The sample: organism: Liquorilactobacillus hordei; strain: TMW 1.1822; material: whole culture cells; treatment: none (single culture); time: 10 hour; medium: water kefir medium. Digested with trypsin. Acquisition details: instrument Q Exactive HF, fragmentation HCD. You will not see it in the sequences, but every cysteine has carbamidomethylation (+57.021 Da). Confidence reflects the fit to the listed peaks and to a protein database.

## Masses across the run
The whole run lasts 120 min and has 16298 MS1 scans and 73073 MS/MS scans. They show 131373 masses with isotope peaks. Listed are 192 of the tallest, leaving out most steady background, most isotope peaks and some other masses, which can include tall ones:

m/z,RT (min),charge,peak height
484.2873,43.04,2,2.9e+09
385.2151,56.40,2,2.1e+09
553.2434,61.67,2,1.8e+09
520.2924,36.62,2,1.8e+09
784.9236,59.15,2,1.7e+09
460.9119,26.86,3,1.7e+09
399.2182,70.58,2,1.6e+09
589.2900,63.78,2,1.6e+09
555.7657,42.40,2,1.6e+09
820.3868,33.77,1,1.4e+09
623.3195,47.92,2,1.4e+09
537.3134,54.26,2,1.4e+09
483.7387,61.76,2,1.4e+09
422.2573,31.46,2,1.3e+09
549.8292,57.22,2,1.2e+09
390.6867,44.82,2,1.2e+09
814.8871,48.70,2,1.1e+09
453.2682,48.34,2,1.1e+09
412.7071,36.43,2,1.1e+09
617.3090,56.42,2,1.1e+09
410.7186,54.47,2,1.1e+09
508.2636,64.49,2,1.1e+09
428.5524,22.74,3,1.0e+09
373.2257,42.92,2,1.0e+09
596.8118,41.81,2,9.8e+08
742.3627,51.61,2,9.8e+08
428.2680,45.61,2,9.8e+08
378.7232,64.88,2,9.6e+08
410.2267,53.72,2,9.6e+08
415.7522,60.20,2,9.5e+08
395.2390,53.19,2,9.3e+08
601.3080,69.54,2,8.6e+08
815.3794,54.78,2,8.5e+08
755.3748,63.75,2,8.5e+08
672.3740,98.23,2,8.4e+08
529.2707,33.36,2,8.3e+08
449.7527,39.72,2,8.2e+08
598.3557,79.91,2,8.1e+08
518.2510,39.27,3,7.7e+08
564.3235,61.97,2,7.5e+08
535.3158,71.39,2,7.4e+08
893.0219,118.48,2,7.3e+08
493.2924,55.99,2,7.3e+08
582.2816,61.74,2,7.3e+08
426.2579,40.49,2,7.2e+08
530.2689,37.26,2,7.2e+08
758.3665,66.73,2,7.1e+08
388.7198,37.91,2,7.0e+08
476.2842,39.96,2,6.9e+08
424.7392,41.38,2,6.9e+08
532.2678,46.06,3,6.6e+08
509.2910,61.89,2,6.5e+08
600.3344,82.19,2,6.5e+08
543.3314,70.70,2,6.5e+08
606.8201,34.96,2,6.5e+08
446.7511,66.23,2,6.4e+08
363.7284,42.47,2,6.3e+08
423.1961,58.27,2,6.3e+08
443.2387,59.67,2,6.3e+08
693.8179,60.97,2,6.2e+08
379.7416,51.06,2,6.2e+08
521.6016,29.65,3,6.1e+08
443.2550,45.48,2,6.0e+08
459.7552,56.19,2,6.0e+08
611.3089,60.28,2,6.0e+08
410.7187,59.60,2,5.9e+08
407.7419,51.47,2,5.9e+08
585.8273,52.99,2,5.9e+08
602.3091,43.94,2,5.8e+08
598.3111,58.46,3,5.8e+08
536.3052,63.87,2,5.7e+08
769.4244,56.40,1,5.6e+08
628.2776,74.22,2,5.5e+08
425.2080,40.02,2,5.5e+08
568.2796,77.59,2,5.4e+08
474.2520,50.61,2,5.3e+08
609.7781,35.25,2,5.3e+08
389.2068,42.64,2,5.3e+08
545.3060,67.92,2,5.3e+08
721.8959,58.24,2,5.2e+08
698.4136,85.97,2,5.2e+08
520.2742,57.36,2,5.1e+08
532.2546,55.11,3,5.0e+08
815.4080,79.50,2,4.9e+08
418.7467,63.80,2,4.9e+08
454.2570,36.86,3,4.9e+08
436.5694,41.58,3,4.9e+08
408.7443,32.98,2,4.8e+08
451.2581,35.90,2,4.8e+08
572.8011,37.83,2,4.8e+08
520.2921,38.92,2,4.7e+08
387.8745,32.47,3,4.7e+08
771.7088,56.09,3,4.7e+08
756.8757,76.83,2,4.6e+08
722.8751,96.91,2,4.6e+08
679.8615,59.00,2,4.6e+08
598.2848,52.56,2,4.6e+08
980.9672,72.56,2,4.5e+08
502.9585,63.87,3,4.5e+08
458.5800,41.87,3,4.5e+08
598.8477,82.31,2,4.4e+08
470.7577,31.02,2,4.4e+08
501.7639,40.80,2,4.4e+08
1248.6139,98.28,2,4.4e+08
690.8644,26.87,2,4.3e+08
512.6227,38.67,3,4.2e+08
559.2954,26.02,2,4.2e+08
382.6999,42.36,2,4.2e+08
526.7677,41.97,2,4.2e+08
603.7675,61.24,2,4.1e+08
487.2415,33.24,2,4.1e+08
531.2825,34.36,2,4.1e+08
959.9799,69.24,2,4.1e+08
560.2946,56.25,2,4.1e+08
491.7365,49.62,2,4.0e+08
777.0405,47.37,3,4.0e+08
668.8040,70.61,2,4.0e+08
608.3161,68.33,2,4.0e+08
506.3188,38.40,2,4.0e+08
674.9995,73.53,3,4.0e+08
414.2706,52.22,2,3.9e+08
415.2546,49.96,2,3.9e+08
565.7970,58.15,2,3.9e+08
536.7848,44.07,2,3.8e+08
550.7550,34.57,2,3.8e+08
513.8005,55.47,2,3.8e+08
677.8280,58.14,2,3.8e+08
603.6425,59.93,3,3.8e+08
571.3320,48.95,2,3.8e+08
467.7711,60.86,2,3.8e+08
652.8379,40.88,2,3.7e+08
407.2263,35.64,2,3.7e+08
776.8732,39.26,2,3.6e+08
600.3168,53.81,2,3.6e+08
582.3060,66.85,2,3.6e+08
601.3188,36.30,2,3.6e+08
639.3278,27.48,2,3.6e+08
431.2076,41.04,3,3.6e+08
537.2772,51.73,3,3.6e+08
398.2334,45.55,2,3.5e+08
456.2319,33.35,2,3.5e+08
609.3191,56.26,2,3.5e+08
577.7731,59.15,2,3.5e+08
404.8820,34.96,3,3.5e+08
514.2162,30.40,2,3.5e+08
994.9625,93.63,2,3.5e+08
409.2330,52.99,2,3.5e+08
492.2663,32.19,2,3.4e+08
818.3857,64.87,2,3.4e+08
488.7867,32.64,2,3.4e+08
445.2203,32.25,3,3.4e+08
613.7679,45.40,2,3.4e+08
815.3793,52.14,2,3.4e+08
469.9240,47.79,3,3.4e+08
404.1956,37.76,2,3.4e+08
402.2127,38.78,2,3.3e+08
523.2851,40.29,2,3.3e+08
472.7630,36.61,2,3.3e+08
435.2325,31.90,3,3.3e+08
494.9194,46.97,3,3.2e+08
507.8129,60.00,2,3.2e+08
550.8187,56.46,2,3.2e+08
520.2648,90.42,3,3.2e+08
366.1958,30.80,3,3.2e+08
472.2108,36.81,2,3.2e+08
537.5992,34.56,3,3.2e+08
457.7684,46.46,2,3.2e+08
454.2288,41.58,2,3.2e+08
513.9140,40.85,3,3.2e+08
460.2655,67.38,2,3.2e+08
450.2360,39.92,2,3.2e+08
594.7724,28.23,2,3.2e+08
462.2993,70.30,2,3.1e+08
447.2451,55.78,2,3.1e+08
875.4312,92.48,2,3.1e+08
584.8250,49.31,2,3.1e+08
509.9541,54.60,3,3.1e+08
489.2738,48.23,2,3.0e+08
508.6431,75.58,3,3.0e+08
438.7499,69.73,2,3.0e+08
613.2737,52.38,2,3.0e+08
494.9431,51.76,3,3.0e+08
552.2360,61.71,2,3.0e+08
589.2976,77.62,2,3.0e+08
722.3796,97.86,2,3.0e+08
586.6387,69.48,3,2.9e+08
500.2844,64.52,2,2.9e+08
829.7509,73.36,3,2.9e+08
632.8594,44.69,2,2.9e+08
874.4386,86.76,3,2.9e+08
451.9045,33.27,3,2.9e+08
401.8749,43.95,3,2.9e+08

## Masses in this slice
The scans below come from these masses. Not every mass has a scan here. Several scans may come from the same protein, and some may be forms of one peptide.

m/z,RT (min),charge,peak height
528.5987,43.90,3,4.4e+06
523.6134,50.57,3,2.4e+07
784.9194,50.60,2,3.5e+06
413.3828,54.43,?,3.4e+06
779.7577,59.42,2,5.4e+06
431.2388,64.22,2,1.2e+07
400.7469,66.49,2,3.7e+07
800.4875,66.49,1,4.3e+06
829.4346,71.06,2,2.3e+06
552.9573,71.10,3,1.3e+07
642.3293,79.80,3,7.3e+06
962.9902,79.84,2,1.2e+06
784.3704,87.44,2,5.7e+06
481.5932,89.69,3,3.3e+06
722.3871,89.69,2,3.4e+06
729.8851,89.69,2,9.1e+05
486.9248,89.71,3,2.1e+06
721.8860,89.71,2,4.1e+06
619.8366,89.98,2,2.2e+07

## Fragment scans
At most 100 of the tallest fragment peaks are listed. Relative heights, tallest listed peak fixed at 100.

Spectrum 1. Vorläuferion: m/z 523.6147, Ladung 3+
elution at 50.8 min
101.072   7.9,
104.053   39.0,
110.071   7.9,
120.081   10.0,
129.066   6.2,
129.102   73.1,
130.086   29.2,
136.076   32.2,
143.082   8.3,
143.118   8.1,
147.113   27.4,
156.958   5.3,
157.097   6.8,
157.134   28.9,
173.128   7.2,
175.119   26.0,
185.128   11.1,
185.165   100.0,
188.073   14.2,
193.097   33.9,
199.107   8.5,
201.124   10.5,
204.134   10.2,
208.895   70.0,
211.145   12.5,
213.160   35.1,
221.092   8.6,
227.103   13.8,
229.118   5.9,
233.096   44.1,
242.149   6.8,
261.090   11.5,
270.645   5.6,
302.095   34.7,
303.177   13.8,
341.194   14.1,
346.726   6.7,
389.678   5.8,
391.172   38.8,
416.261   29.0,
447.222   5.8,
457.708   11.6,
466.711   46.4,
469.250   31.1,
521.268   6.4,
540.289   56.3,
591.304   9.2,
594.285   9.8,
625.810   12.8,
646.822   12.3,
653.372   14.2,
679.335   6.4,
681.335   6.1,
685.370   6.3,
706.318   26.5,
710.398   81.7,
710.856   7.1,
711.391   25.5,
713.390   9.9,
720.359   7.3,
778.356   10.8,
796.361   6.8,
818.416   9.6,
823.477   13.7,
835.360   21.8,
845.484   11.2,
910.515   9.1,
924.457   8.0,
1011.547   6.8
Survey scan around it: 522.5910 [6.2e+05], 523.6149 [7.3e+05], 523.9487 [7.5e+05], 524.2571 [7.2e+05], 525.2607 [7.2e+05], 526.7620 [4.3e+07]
Match: IVEDTTSIGIAGAHGK
Match probability: 99%
Runners-up: none found
From: UDP-N-acetylmuramate--L-alanine ligase (murC, A0A3S6QPZ9, Liquorilactobacillus hordei)
Matched peaks:
- imm. H, 110.071
- y1-18, 129.102
- y1-17, 130.086
- y1, 147.113
- a2, 185.165
- y2, 204.134
- b2, 213.160
- internal GIA, 242.149
- y6^2, 270.645
- y3, 341.194
- y5, 469.250
- y6, 540.289
- y7, 653.372
- y8, 710.398
- y9, 823.477
- y10, 910.515
- y11, 1011.547

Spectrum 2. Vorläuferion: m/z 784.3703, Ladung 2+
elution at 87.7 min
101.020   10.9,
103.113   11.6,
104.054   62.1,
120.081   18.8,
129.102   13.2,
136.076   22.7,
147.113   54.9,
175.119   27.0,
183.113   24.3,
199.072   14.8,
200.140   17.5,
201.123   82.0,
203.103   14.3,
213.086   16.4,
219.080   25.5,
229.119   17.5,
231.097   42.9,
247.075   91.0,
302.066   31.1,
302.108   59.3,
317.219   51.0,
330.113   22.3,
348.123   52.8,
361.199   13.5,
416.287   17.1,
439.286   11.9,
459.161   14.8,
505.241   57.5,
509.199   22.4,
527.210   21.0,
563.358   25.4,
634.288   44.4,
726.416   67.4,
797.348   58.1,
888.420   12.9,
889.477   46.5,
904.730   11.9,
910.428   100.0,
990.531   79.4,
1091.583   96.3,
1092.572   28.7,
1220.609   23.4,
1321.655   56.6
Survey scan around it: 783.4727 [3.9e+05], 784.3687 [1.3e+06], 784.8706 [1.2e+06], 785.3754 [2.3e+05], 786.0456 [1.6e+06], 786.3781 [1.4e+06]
Match: MDTETTYYFVGIK
Match probability: 99%
Runners-up: none found
From: UDP-N-acetylmuramate--L-alanine ligase (murC, A0A3S6QPZ9, Liquorilactobacillus hordei)
Matched peaks:
- imm. M, 104.054
- imm. F, 120.081
- y1-18, 129.102
- imm. Y, 136.076
- y1, 147.113
- internal TT, 203.103
- internal TE-18, 213.086
- a2, 219.080
- internal TE, 231.097
- b2, 247.075
- y3, 317.219
- b3-18, 330.113
- b3, 348.123
- y4, 416.287
- b4-18, 459.161
- y5, 563.358
- y6, 726.416
- y7, 889.477
- y8, 990.531
- y9, 1091.583
- y10, 1220.609
- y11, 1321.655

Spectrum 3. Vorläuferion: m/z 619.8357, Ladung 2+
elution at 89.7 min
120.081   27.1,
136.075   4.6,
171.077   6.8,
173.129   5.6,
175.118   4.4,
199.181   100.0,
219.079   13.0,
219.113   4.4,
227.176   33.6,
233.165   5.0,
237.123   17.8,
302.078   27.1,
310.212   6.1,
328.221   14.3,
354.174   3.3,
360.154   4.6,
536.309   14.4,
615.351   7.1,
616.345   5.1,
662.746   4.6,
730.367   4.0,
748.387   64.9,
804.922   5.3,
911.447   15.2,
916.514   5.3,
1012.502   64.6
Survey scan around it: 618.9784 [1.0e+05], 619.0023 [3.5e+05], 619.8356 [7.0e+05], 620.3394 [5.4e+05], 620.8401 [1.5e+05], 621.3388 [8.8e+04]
Match: IITYPDFLEK
Match probability: 90%
Runners-up: none found
From: UDP-N-acetylmuramate--L-alanine ligase (murC, A0A3S6QPZ9, Liquorilactobacillus hordei)
Matched peaks:
- imm. F, 120.081
- imm. Y, 136.075
- a2, 199.181
- b2, 227.176
- b3-18, 310.212
- b3, 328.221
- internal PDF, 360.154
- y4, 536.309
- y6-18, 730.367
- y6, 748.387
- y7, 911.447
- y8, 1012.502

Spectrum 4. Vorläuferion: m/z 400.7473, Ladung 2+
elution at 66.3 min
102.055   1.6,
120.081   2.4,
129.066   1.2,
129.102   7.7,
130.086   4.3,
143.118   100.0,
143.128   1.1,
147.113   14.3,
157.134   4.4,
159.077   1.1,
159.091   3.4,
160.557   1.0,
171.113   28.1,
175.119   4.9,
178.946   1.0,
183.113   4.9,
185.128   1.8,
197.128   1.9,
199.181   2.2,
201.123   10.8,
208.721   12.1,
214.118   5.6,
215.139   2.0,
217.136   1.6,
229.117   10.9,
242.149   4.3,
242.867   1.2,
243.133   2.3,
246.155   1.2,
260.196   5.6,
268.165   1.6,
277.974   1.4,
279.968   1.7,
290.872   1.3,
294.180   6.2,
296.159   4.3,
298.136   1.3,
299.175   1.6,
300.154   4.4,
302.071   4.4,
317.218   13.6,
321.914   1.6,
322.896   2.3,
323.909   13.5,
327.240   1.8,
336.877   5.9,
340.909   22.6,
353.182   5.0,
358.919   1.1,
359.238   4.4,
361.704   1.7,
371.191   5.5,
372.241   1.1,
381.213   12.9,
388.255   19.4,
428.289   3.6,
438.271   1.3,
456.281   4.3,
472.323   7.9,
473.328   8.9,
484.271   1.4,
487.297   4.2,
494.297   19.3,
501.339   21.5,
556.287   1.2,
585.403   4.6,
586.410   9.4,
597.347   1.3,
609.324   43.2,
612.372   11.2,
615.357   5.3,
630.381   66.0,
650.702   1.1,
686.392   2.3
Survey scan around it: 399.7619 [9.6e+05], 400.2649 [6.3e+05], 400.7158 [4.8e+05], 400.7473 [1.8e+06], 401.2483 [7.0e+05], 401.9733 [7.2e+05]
Match: GLELAGIK
Match probability: 99%
Runners-up: none found
From: UDP-N-acetylmuramate--L-alanine ligase (murC, A0A3S6QPZ9, Liquorilactobacillus hordei)
Matched peaks:
- imm. E, 102.055
- internal AG, 129.066
- y1-18, 129.102
- y1-17, 130.086
- a2, 143.118
- y1, 147.113
- internal LA-28, 157.134
- b2, 171.113
- internal LA, 185.128
- internal LE-28, 215.139
- internal LAG, 242.149
- internal LE, 243.133
- y2, 260.196
- b3, 300.154
- y3, 317.218
- internal ELAG, 371.191
- y7^2, 372.241
- y4, 388.255
- a5, 456.281
- b5, 484.271
- y5, 501.339
- y6-18, 612.372
- y6, 630.381

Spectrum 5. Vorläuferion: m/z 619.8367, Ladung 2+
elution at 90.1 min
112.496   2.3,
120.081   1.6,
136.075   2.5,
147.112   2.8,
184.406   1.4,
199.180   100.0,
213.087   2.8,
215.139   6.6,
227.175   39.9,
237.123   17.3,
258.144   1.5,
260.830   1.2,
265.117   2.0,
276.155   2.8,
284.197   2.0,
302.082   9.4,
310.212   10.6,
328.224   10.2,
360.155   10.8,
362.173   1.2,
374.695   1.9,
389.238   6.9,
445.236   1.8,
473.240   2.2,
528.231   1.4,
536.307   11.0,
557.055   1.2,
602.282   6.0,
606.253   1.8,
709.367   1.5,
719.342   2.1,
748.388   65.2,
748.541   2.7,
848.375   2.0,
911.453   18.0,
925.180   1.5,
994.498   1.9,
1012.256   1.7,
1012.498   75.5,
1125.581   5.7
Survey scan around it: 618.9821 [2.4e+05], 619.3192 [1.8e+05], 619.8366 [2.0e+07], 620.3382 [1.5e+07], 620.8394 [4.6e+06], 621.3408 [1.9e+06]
The same precursor as scan 3 and at about the same time. Shared peaks include scan 3's b2, b3, y4, y6, y7 and y8.
Match: IITYPDFLEK
Match probability: 99%
Runners-up: none found
From: UDP-N-acetylmuramate--L-alanine ligase (murC, A0A3S6QPZ9, Liquorilactobacillus hordei)
Matched peaks:
- imm. F, 120.081
- imm. Y, 136.075
- y1, 147.112
- a2, 199.180
- internal PD, 213.087
- internal IT, 215.139
- b2, 227.175
- internal TY-28, 237.123
- y2-18, 258.144
- internal TY, 265.117
- y2, 276.155
- b3-18, 310.212
- b3, 328.224
- internal PDF, 360.155
- internal TYP, 362.173
- y6^2, 374.695
- y3, 389.238
- internal PDFL, 473.240
- y4, 536.307
- internal PDFLE, 602.282
- y6, 748.388
- y7, 911.453
- y8, 1012.498
- y9, 1125.581

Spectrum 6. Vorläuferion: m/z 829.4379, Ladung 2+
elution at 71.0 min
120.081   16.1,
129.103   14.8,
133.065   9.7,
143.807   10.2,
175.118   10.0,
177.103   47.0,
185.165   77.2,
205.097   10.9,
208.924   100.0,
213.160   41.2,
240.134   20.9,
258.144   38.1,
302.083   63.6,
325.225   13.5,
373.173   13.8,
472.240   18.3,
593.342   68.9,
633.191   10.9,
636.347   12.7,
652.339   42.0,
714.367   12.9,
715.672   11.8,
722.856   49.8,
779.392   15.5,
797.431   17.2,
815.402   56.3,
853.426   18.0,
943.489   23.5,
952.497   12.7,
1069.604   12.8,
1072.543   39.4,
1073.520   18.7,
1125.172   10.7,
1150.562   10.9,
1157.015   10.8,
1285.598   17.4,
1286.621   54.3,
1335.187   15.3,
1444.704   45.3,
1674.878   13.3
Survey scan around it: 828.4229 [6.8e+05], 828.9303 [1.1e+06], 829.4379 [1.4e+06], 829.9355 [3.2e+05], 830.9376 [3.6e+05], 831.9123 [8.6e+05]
Match: VIGSDIEKYTFTQR isolated at M+1
Match probability: 99%
Runners-up: none found
From: UDP-N-acetylmuramate--L-alanine ligase (murC, A0A3S6QPZ9, Liquorilactobacillus hordei)
Matched peaks:
- imm. F, 120.081
- y1, 175.118
- a2, 185.165
- b2, 213.160
- internal EK-18, 240.134
- internal EK, 258.144
- internal IGSD, 373.173
- b5, 472.240
- y5, 652.339
- b7, 714.367
- y12^2, 722.856
- y13^2, 779.392
- y6, 815.402
- y7, 943.489
- y8, 1072.543
- y12, 1444.704

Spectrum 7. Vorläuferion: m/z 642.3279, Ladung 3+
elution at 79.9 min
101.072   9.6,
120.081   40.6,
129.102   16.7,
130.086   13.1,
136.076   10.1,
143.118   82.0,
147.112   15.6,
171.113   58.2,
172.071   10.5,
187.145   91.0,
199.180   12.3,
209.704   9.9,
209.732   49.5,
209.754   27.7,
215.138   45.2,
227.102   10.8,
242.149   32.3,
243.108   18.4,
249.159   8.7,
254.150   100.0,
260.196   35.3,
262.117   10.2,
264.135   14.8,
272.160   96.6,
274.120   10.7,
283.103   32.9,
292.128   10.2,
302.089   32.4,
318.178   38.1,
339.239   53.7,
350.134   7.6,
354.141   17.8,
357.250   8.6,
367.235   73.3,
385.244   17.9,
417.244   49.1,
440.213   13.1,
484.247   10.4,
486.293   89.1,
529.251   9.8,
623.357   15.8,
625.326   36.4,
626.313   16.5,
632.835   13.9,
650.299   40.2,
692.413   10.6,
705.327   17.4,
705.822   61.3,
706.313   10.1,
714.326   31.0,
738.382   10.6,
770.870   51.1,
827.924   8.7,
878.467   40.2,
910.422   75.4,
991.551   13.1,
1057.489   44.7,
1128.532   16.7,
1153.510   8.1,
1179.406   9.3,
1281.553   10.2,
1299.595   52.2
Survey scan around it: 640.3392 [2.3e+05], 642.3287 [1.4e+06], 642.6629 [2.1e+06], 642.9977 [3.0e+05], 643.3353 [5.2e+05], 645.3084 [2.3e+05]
Match: GLTIIQGNAFGDDHPEIK
Match probability: 99%
Runners-up: none found
From: UDP-N-acetylmuramate--L-alanine ligase (murC, A0A3S6QPZ9, Liquorilactobacillus hordei)
Matched peaks:
- imm. Q, 101.072
- imm. F, 120.081
- y1-18, 129.102
- y1-17, 130.086
- a2, 143.118
- y1, 147.112
- b2, 171.113
- internal GN, 172.071
- internal LT-28, 187.145
- internal LT, 215.138
- internal PE, 227.102
- internal IQ, 242.149
- internal GNA, 243.108
- b3-18, 254.150
- y2, 260.196
- b3, 272.160
- a4, 357.250
- b4-18, 367.235
- b4, 385.244
- y4, 486.293
- y9^2, 529.251
- y5, 623.357
- y12^2, 650.299
- y13-18^2, 705.327
- y13-17^2, 705.822
- y13^2, 714.326
- y6, 738.382
- y14^2, 770.870
- y8, 910.422
- y9, 1057.489
- y10, 1128.532
- y12, 1299.595

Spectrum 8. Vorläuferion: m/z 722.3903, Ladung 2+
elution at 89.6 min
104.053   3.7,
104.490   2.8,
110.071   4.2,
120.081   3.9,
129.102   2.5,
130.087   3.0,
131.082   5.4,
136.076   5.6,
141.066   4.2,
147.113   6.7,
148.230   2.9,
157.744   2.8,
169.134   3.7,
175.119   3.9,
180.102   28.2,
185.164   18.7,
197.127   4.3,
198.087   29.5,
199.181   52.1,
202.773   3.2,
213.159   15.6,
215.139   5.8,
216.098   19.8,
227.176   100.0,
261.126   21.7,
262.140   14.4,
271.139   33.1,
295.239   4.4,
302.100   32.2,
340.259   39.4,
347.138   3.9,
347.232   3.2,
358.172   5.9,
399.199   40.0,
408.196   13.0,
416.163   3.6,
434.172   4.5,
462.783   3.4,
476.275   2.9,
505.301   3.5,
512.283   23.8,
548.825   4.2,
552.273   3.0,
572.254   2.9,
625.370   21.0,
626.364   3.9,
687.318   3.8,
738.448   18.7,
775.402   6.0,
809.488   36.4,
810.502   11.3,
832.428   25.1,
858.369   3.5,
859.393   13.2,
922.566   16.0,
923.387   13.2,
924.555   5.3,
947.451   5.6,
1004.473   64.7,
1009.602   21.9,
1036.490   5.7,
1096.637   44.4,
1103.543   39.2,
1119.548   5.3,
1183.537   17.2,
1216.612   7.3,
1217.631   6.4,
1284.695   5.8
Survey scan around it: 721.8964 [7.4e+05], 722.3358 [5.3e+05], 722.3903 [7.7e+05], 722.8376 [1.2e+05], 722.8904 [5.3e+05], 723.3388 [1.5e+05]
Match: GTGMSSLALLLHDK isolated at M+1
Match probability: 99%
Runners-up: none found
From: UDP-N-acetylmuramate--L-alanine ligase (murC, A0A3S6QPZ9, Liquorilactobacillus hordei)
Matched peaks:
- imm. M, 104.053
- imm. H, 110.071
- y1-18, 129.102
- y1-17, 130.087
- a2, 131.082
- b2-18, 141.066
- y1, 147.113
- b3-18, 198.087
- b3, 216.098
- y2, 262.140
- internal LLL, 340.259
- b4, 347.138
- y3, 399.199
- b5-18, 416.163
- b5, 434.172
- y9^2, 505.301
- y4, 512.283
- y10^2, 548.825
- y5, 625.370
- b8-18, 687.318
- y6, 738.448
- y7, 809.488
- y8, 922.566
- y9, 1009.602
- y10, 1096.637
- y12, 1284.695

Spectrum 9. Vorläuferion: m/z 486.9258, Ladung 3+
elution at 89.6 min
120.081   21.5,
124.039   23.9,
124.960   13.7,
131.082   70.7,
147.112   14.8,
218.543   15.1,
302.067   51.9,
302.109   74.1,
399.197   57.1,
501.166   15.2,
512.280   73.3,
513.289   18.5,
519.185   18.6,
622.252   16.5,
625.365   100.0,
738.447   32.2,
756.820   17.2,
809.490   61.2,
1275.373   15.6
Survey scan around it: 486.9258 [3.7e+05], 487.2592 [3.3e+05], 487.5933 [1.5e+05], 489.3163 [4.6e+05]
Match: GTGM[Oxidation]SSLALLLHDK
Match probability: 90%
Runners-up: none found
From: UDP-N-acetylmuramate--L-alanine ligase (murC, A0A3S6QPZ9, Liquorilactobacillus hordei)
Matched peaks:
- a2, 131.082
- y1, 147.112
- y3, 399.197
- y4, 512.280
- b6-18, 519.185
- y5, 625.365
- y6, 738.447
- y7, 809.490

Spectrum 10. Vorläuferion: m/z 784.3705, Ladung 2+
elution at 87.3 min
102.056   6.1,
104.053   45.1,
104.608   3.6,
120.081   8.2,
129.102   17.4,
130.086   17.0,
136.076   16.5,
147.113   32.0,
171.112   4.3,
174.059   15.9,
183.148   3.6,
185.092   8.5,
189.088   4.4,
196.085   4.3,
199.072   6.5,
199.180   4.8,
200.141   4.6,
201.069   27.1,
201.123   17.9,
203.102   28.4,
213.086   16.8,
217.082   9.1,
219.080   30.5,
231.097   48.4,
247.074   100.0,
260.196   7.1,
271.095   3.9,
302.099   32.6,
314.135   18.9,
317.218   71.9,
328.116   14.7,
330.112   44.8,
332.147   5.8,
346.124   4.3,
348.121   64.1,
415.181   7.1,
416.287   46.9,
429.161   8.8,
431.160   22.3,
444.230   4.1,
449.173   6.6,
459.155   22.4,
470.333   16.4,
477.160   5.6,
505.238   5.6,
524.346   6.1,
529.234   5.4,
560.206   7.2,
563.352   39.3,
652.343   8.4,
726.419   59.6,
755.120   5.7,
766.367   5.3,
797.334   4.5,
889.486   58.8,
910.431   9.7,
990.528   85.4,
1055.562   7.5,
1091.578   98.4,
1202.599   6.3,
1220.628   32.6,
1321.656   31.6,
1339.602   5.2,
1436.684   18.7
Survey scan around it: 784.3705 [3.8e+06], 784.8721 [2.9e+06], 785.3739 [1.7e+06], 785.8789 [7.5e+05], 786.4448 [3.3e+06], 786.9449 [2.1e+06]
The same precursor as scan 2 and at about the same time. The peaks in common include that scan's y4, y5, y6, y7, y8, y9, y10 and y11.
Match: MDTETTYYFVGIK
Match probability: 99%
Runners-up: none found
From: UDP-N-acetylmuramate--L-alanine ligase (murC, A0A3S6QPZ9, Liquorilactobacillus hordei)
Matched peaks:
- imm. E, 102.056
- imm. M, 104.053
- imm. F, 120.081
- y1-18, 129.102
- y1-17, 130.086
- imm. Y, 136.076
- y1, 147.113
- internal GI, 171.112
- internal TT-18, 185.092
- internal DT-28, 189.088
- internal DT-18, 199.072
- internal TT, 203.102
- internal TE-18, 213.086
- internal DT, 217.082
- a2, 219.080
- internal TE, 231.097
- b2, 247.074
- y2, 260.196
- internal TET-18, 314.135
- y3, 317.218
- internal DTE-18, 328.116
- b3-18, 330.112
- internal TET, 332.147
- internal DTE, 346.124
- b3, 348.121
- y4, 416.287
- b4-18, 459.155
- b4, 477.160
- b5-18, 560.206
- y5, 563.352
- y11-18^2, 652.343
- y6, 726.419
- y7, 889.486
- y8, 990.528
- y9, 1091.578
- y10-18, 1202.599
- y10, 1220.628
- y11, 1321.656
- y12, 1436.684

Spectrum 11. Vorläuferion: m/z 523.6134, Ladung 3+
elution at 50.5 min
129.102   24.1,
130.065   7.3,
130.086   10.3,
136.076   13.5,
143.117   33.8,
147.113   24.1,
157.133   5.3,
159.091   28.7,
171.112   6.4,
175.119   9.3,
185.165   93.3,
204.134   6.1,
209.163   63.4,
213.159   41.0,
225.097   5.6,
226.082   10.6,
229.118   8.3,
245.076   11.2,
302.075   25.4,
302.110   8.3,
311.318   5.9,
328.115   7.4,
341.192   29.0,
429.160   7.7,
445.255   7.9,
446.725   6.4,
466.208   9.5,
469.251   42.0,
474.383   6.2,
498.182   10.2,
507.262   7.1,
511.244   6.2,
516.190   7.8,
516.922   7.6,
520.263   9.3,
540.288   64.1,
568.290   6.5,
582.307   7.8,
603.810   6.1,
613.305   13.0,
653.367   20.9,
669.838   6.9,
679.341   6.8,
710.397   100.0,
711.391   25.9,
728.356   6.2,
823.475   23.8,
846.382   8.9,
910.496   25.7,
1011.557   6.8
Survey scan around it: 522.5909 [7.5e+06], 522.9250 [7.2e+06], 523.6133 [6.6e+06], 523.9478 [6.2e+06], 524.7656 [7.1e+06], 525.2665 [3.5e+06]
Same precursor as scan 1 and at about the same time. Recurring here: scan 1's y2, y3, y5, y6, y7, y8, y9 and y11.
Match: IVEDTTSIGIAGAHGK
Match probability: 99%
Runners-up: none found
From: UDP-N-acetylmuramate--L-alanine ligase (murC, A0A3S6QPZ9, Liquorilactobacillus hordei)
Matched peaks:
- y1-18, 129.102
- y1-17, 130.086
- internal IG-28, 143.117
- y1, 147.113
- internal IG, 171.112
- a2, 185.165
- y2, 204.134
- b2, 213.159
- internal VE, 229.118
- internal ED, 245.076
- y3, 341.192
- y5, 469.251
- y6, 540.288
- y7, 653.367
- y14-18^2, 669.838
- y8, 710.397
- y9, 823.475
- y11, 1011.557

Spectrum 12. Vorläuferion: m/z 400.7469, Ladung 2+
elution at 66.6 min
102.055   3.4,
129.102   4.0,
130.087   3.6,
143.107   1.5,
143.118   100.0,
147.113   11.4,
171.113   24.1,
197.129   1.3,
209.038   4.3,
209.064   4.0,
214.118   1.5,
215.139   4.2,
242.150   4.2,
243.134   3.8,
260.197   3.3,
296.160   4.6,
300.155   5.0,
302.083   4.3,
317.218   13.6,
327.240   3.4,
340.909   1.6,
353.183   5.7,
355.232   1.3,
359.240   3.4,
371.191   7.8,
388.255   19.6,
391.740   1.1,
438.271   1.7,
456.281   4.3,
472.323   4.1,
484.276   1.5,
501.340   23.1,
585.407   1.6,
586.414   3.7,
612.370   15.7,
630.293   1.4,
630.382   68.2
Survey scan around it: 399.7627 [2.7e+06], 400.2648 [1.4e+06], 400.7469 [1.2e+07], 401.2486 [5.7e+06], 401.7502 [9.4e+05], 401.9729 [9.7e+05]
The same precursor as scan 4 and at about the same time. Recurring here: that scan's b3, b5, y1, y2, y3, y4, y5 and y6.
Match: GLELAGIK
Match probability: 99%
Runners-up: none found
From: UDP-N-acetylmuramate--L-alanine ligase (murC, A0A3S6QPZ9, Liquorilactobacillus hordei)
Matched peaks:
- imm. E, 102.055
- y1-18, 129.102
- y1-17, 130.087
- a2, 143.118
- y1, 147.113
- b2, 171.113
- internal LE-28, 215.139
- internal LAG, 242.150
- internal LE, 243.134
- y2, 260.197
- b3, 300.155
- y3, 317.218
- internal LAGI, 355.232
- internal ELAG, 371.191
- y4, 388.255
- p-18^2, 391.740
- a5, 456.281
- b5, 484.276
- y5, 501.340
- y6-18, 612.370
- y6, 630.382

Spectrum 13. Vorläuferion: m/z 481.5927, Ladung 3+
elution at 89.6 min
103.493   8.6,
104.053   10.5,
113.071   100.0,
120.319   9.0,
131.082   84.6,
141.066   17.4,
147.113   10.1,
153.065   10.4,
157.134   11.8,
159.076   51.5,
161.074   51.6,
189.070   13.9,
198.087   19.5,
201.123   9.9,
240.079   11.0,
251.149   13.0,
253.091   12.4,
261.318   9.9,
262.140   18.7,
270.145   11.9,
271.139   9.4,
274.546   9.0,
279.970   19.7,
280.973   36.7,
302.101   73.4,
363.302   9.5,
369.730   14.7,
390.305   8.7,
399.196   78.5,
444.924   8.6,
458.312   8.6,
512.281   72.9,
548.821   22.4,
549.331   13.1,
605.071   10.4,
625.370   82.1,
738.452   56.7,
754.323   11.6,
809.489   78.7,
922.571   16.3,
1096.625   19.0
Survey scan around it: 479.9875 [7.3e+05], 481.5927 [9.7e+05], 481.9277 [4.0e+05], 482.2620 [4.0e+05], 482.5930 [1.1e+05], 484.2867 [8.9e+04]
Relative to scan 9, this peptide measures about 16.00 Da lighter. Recurring here: scan 9's y1, y3, y4, y5, y6 and y7.
Match: GTGMSSLALLLHDK
Match probability: 99%
Runners-up: none found
From: UDP-N-acetylmuramate--L-alanine ligase (murC, A0A3S6QPZ9, Liquorilactobacillus hordei)
Matched peaks:
- imm. M, 104.053
- a2, 131.082
- b2-18, 141.066
- y1, 147.113
- b2, 159.076
- internal GM-28, 161.074
- internal GM, 189.070
- b3-18, 198.087
- internal SL, 201.123
- internal LH, 251.149
- internal HD, 253.091
- y2, 262.140
- y6^2, 369.730
- y3, 399.196
- y4, 512.281
- y10^2, 548.821
- y5, 625.370
- y6, 738.452
- y7, 809.489
- y8, 922.571
- y10, 1096.625

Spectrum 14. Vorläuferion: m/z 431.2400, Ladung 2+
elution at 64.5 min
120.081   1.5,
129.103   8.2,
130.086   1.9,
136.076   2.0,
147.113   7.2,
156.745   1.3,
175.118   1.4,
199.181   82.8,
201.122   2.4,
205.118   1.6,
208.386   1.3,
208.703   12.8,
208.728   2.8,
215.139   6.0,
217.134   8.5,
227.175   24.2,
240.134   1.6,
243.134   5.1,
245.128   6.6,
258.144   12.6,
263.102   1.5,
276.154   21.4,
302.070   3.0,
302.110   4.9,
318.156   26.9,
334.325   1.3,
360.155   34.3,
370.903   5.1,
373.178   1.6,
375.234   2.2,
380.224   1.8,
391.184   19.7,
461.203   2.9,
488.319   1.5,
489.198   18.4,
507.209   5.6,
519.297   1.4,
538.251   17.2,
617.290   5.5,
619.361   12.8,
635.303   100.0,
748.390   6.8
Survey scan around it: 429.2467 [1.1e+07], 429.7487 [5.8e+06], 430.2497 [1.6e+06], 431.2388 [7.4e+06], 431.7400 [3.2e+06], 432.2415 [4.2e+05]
Match: ILPFDEK
Match probability: 99%
Runners-up: none found
From: UDP-N-acetylmuramate--L-alanine ligase (murC, A0A3S6QPZ9, Liquorilactobacillus hordei)
Matched peaks:
- imm. F, 120.081
- y1-18, 129.103
- y1-17, 130.086
- y1, 147.113
- a2, 199.181
- internal PF-28, 217.134
- b2, 227.175
- internal PF, 245.128
- y2-18, 258.144
- internal FD, 263.102
- y2, 276.154
- y5^2, 318.156
- internal PFD, 360.155
- y3, 391.184
- internal PFDE, 489.198
- y4, 538.251
- y5-18, 617.290
- y5, 635.303
- y6, 748.390

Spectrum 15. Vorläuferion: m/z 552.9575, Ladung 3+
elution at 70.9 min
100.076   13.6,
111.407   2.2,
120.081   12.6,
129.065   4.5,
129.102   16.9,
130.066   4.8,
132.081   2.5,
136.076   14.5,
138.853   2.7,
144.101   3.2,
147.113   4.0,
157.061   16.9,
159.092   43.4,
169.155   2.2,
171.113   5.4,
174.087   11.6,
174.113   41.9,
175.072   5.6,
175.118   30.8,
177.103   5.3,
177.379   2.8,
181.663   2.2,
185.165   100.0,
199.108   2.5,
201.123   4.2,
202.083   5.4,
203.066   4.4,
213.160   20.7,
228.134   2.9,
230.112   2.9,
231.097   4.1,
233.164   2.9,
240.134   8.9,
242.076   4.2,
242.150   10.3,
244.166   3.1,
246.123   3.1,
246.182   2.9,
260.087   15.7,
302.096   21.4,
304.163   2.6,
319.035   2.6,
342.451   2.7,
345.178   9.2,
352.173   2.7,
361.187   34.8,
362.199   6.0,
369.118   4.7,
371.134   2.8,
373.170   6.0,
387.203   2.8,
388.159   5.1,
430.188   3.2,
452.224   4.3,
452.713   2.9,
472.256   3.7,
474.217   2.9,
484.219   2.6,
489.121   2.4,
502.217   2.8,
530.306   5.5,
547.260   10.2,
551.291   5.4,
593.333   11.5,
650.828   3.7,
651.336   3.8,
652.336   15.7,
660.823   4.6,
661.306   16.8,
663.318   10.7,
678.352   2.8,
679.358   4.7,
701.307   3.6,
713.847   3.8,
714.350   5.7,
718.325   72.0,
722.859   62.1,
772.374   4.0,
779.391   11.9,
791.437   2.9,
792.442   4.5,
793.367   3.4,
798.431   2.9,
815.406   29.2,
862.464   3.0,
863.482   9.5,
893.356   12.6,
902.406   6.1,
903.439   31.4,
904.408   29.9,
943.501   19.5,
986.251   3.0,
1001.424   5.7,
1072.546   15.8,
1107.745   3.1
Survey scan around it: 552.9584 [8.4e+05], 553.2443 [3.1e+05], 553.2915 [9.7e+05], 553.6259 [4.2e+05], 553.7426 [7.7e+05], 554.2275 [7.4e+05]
Match: VIGSDIEKYTFTQR
Match probability: 99%
Runners-up: none found
From: UDP-N-acetylmuramate--L-alanine ligase (murC, A0A3S6QPZ9, Liquorilactobacillus hordei)
Matched peaks:
- imm. F, 120.081
- imm. Y, 136.076
- y1, 175.118
- a2, 185.165
- b2, 213.160
- internal GSD-18, 242.076
- internal GSD, 260.087
- internal IGSD, 373.170
- y3-17, 387.203
- y7^2, 472.256
- y4, 551.291
- y10^2, 650.828
- y10^2 isotope, 651.336
- y5, 652.336
- y12-18^2, 713.847
- y12-17^2, 714.350
- y12^2, 722.859
- y13^2, 779.391
- y6, 815.406
- y7, 943.501
- y8, 1072.546

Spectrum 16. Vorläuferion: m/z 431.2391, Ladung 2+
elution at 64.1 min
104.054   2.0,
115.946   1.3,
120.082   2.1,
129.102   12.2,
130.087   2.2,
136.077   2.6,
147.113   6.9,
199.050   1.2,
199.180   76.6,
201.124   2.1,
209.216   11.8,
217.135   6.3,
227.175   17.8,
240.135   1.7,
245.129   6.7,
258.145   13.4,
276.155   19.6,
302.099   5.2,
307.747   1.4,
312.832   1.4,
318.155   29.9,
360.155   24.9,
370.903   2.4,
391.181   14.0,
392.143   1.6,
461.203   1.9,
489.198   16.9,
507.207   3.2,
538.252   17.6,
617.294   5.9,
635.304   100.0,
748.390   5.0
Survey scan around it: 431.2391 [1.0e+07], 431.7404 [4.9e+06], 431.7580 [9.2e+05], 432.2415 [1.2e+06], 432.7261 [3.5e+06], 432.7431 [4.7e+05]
The same precursor as scan 14 and at about the same time. Recurring here: scan 14's b2, y1, y2, y3, y4, y5, y5^2 and y6.
Match: ILPFDEK
Match probability: 99%
Runners-up: none found
From: UDP-N-acetylmuramate--L-alanine ligase (murC, A0A3S6QPZ9, Liquorilactobacillus hordei)
Matched peaks:
- imm. F, 120.082
- y1-18, 129.102
- y1-17, 130.087
- y1, 147.113
- a2, 199.180
- internal PF-28, 217.135
- b2, 227.175
- internal PF, 245.129
- y2-18, 258.145
- y2, 276.155
- y5^2, 318.155
- internal PFD, 360.155
- y3, 391.181
- internal FDE, 392.143
- internal PFDE, 489.198
- y4, 538.252
- y5-18, 617.294
- y5, 635.304
- y6, 748.390

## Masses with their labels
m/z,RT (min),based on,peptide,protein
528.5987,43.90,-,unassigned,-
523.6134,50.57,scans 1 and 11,IVEDTTSIGIAGAHGK,murC
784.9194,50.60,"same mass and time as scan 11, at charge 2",IVEDTTSIGIAGAHGK,murC
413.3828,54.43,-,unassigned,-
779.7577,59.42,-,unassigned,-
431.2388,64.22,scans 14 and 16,ILPFDEK,murC
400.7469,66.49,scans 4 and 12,GLELAGIK,murC
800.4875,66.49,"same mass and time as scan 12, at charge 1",GLELAGIK,murC
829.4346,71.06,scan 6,VIGSDIEKYTFTQR isolated at M+1,murC
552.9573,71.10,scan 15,VIGSDIEKYTFTQR,murC
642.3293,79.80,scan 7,GLTIIQGNAFGDDHPEIK,murC
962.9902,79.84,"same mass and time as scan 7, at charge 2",GLTIIQGNAFGDDHPEIK,murC
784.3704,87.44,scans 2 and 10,MDTETTYYFVGIK,murC
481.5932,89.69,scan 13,GTGMSSLALLLHDK,murC
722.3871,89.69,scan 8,GTGMSSLALLLHDK isolated at M+1,murC
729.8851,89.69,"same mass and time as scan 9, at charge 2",GTGM[Oxidation]SSLALLLHDK,murC
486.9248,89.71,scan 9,GTGM[Oxidation]SSLALLLHDK,murC
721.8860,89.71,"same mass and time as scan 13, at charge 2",GTGMSSLALLLHDK,murC
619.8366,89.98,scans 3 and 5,IITYPDFLEK,murC

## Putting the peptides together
- Scans 1, 2, 3, 4, 5, 6, 7, 8, 9, 10, 11, 12, 13, 14, 15 and 16: 8 peptides of UDP-N-acetylmuramate--L-alanine ligase (murC, A0A3S6QPZ9, Liquorilactobacillus hordei). These scans cover residues 1-27, 31-59, 64-81 and 90-115 of its 443 residues.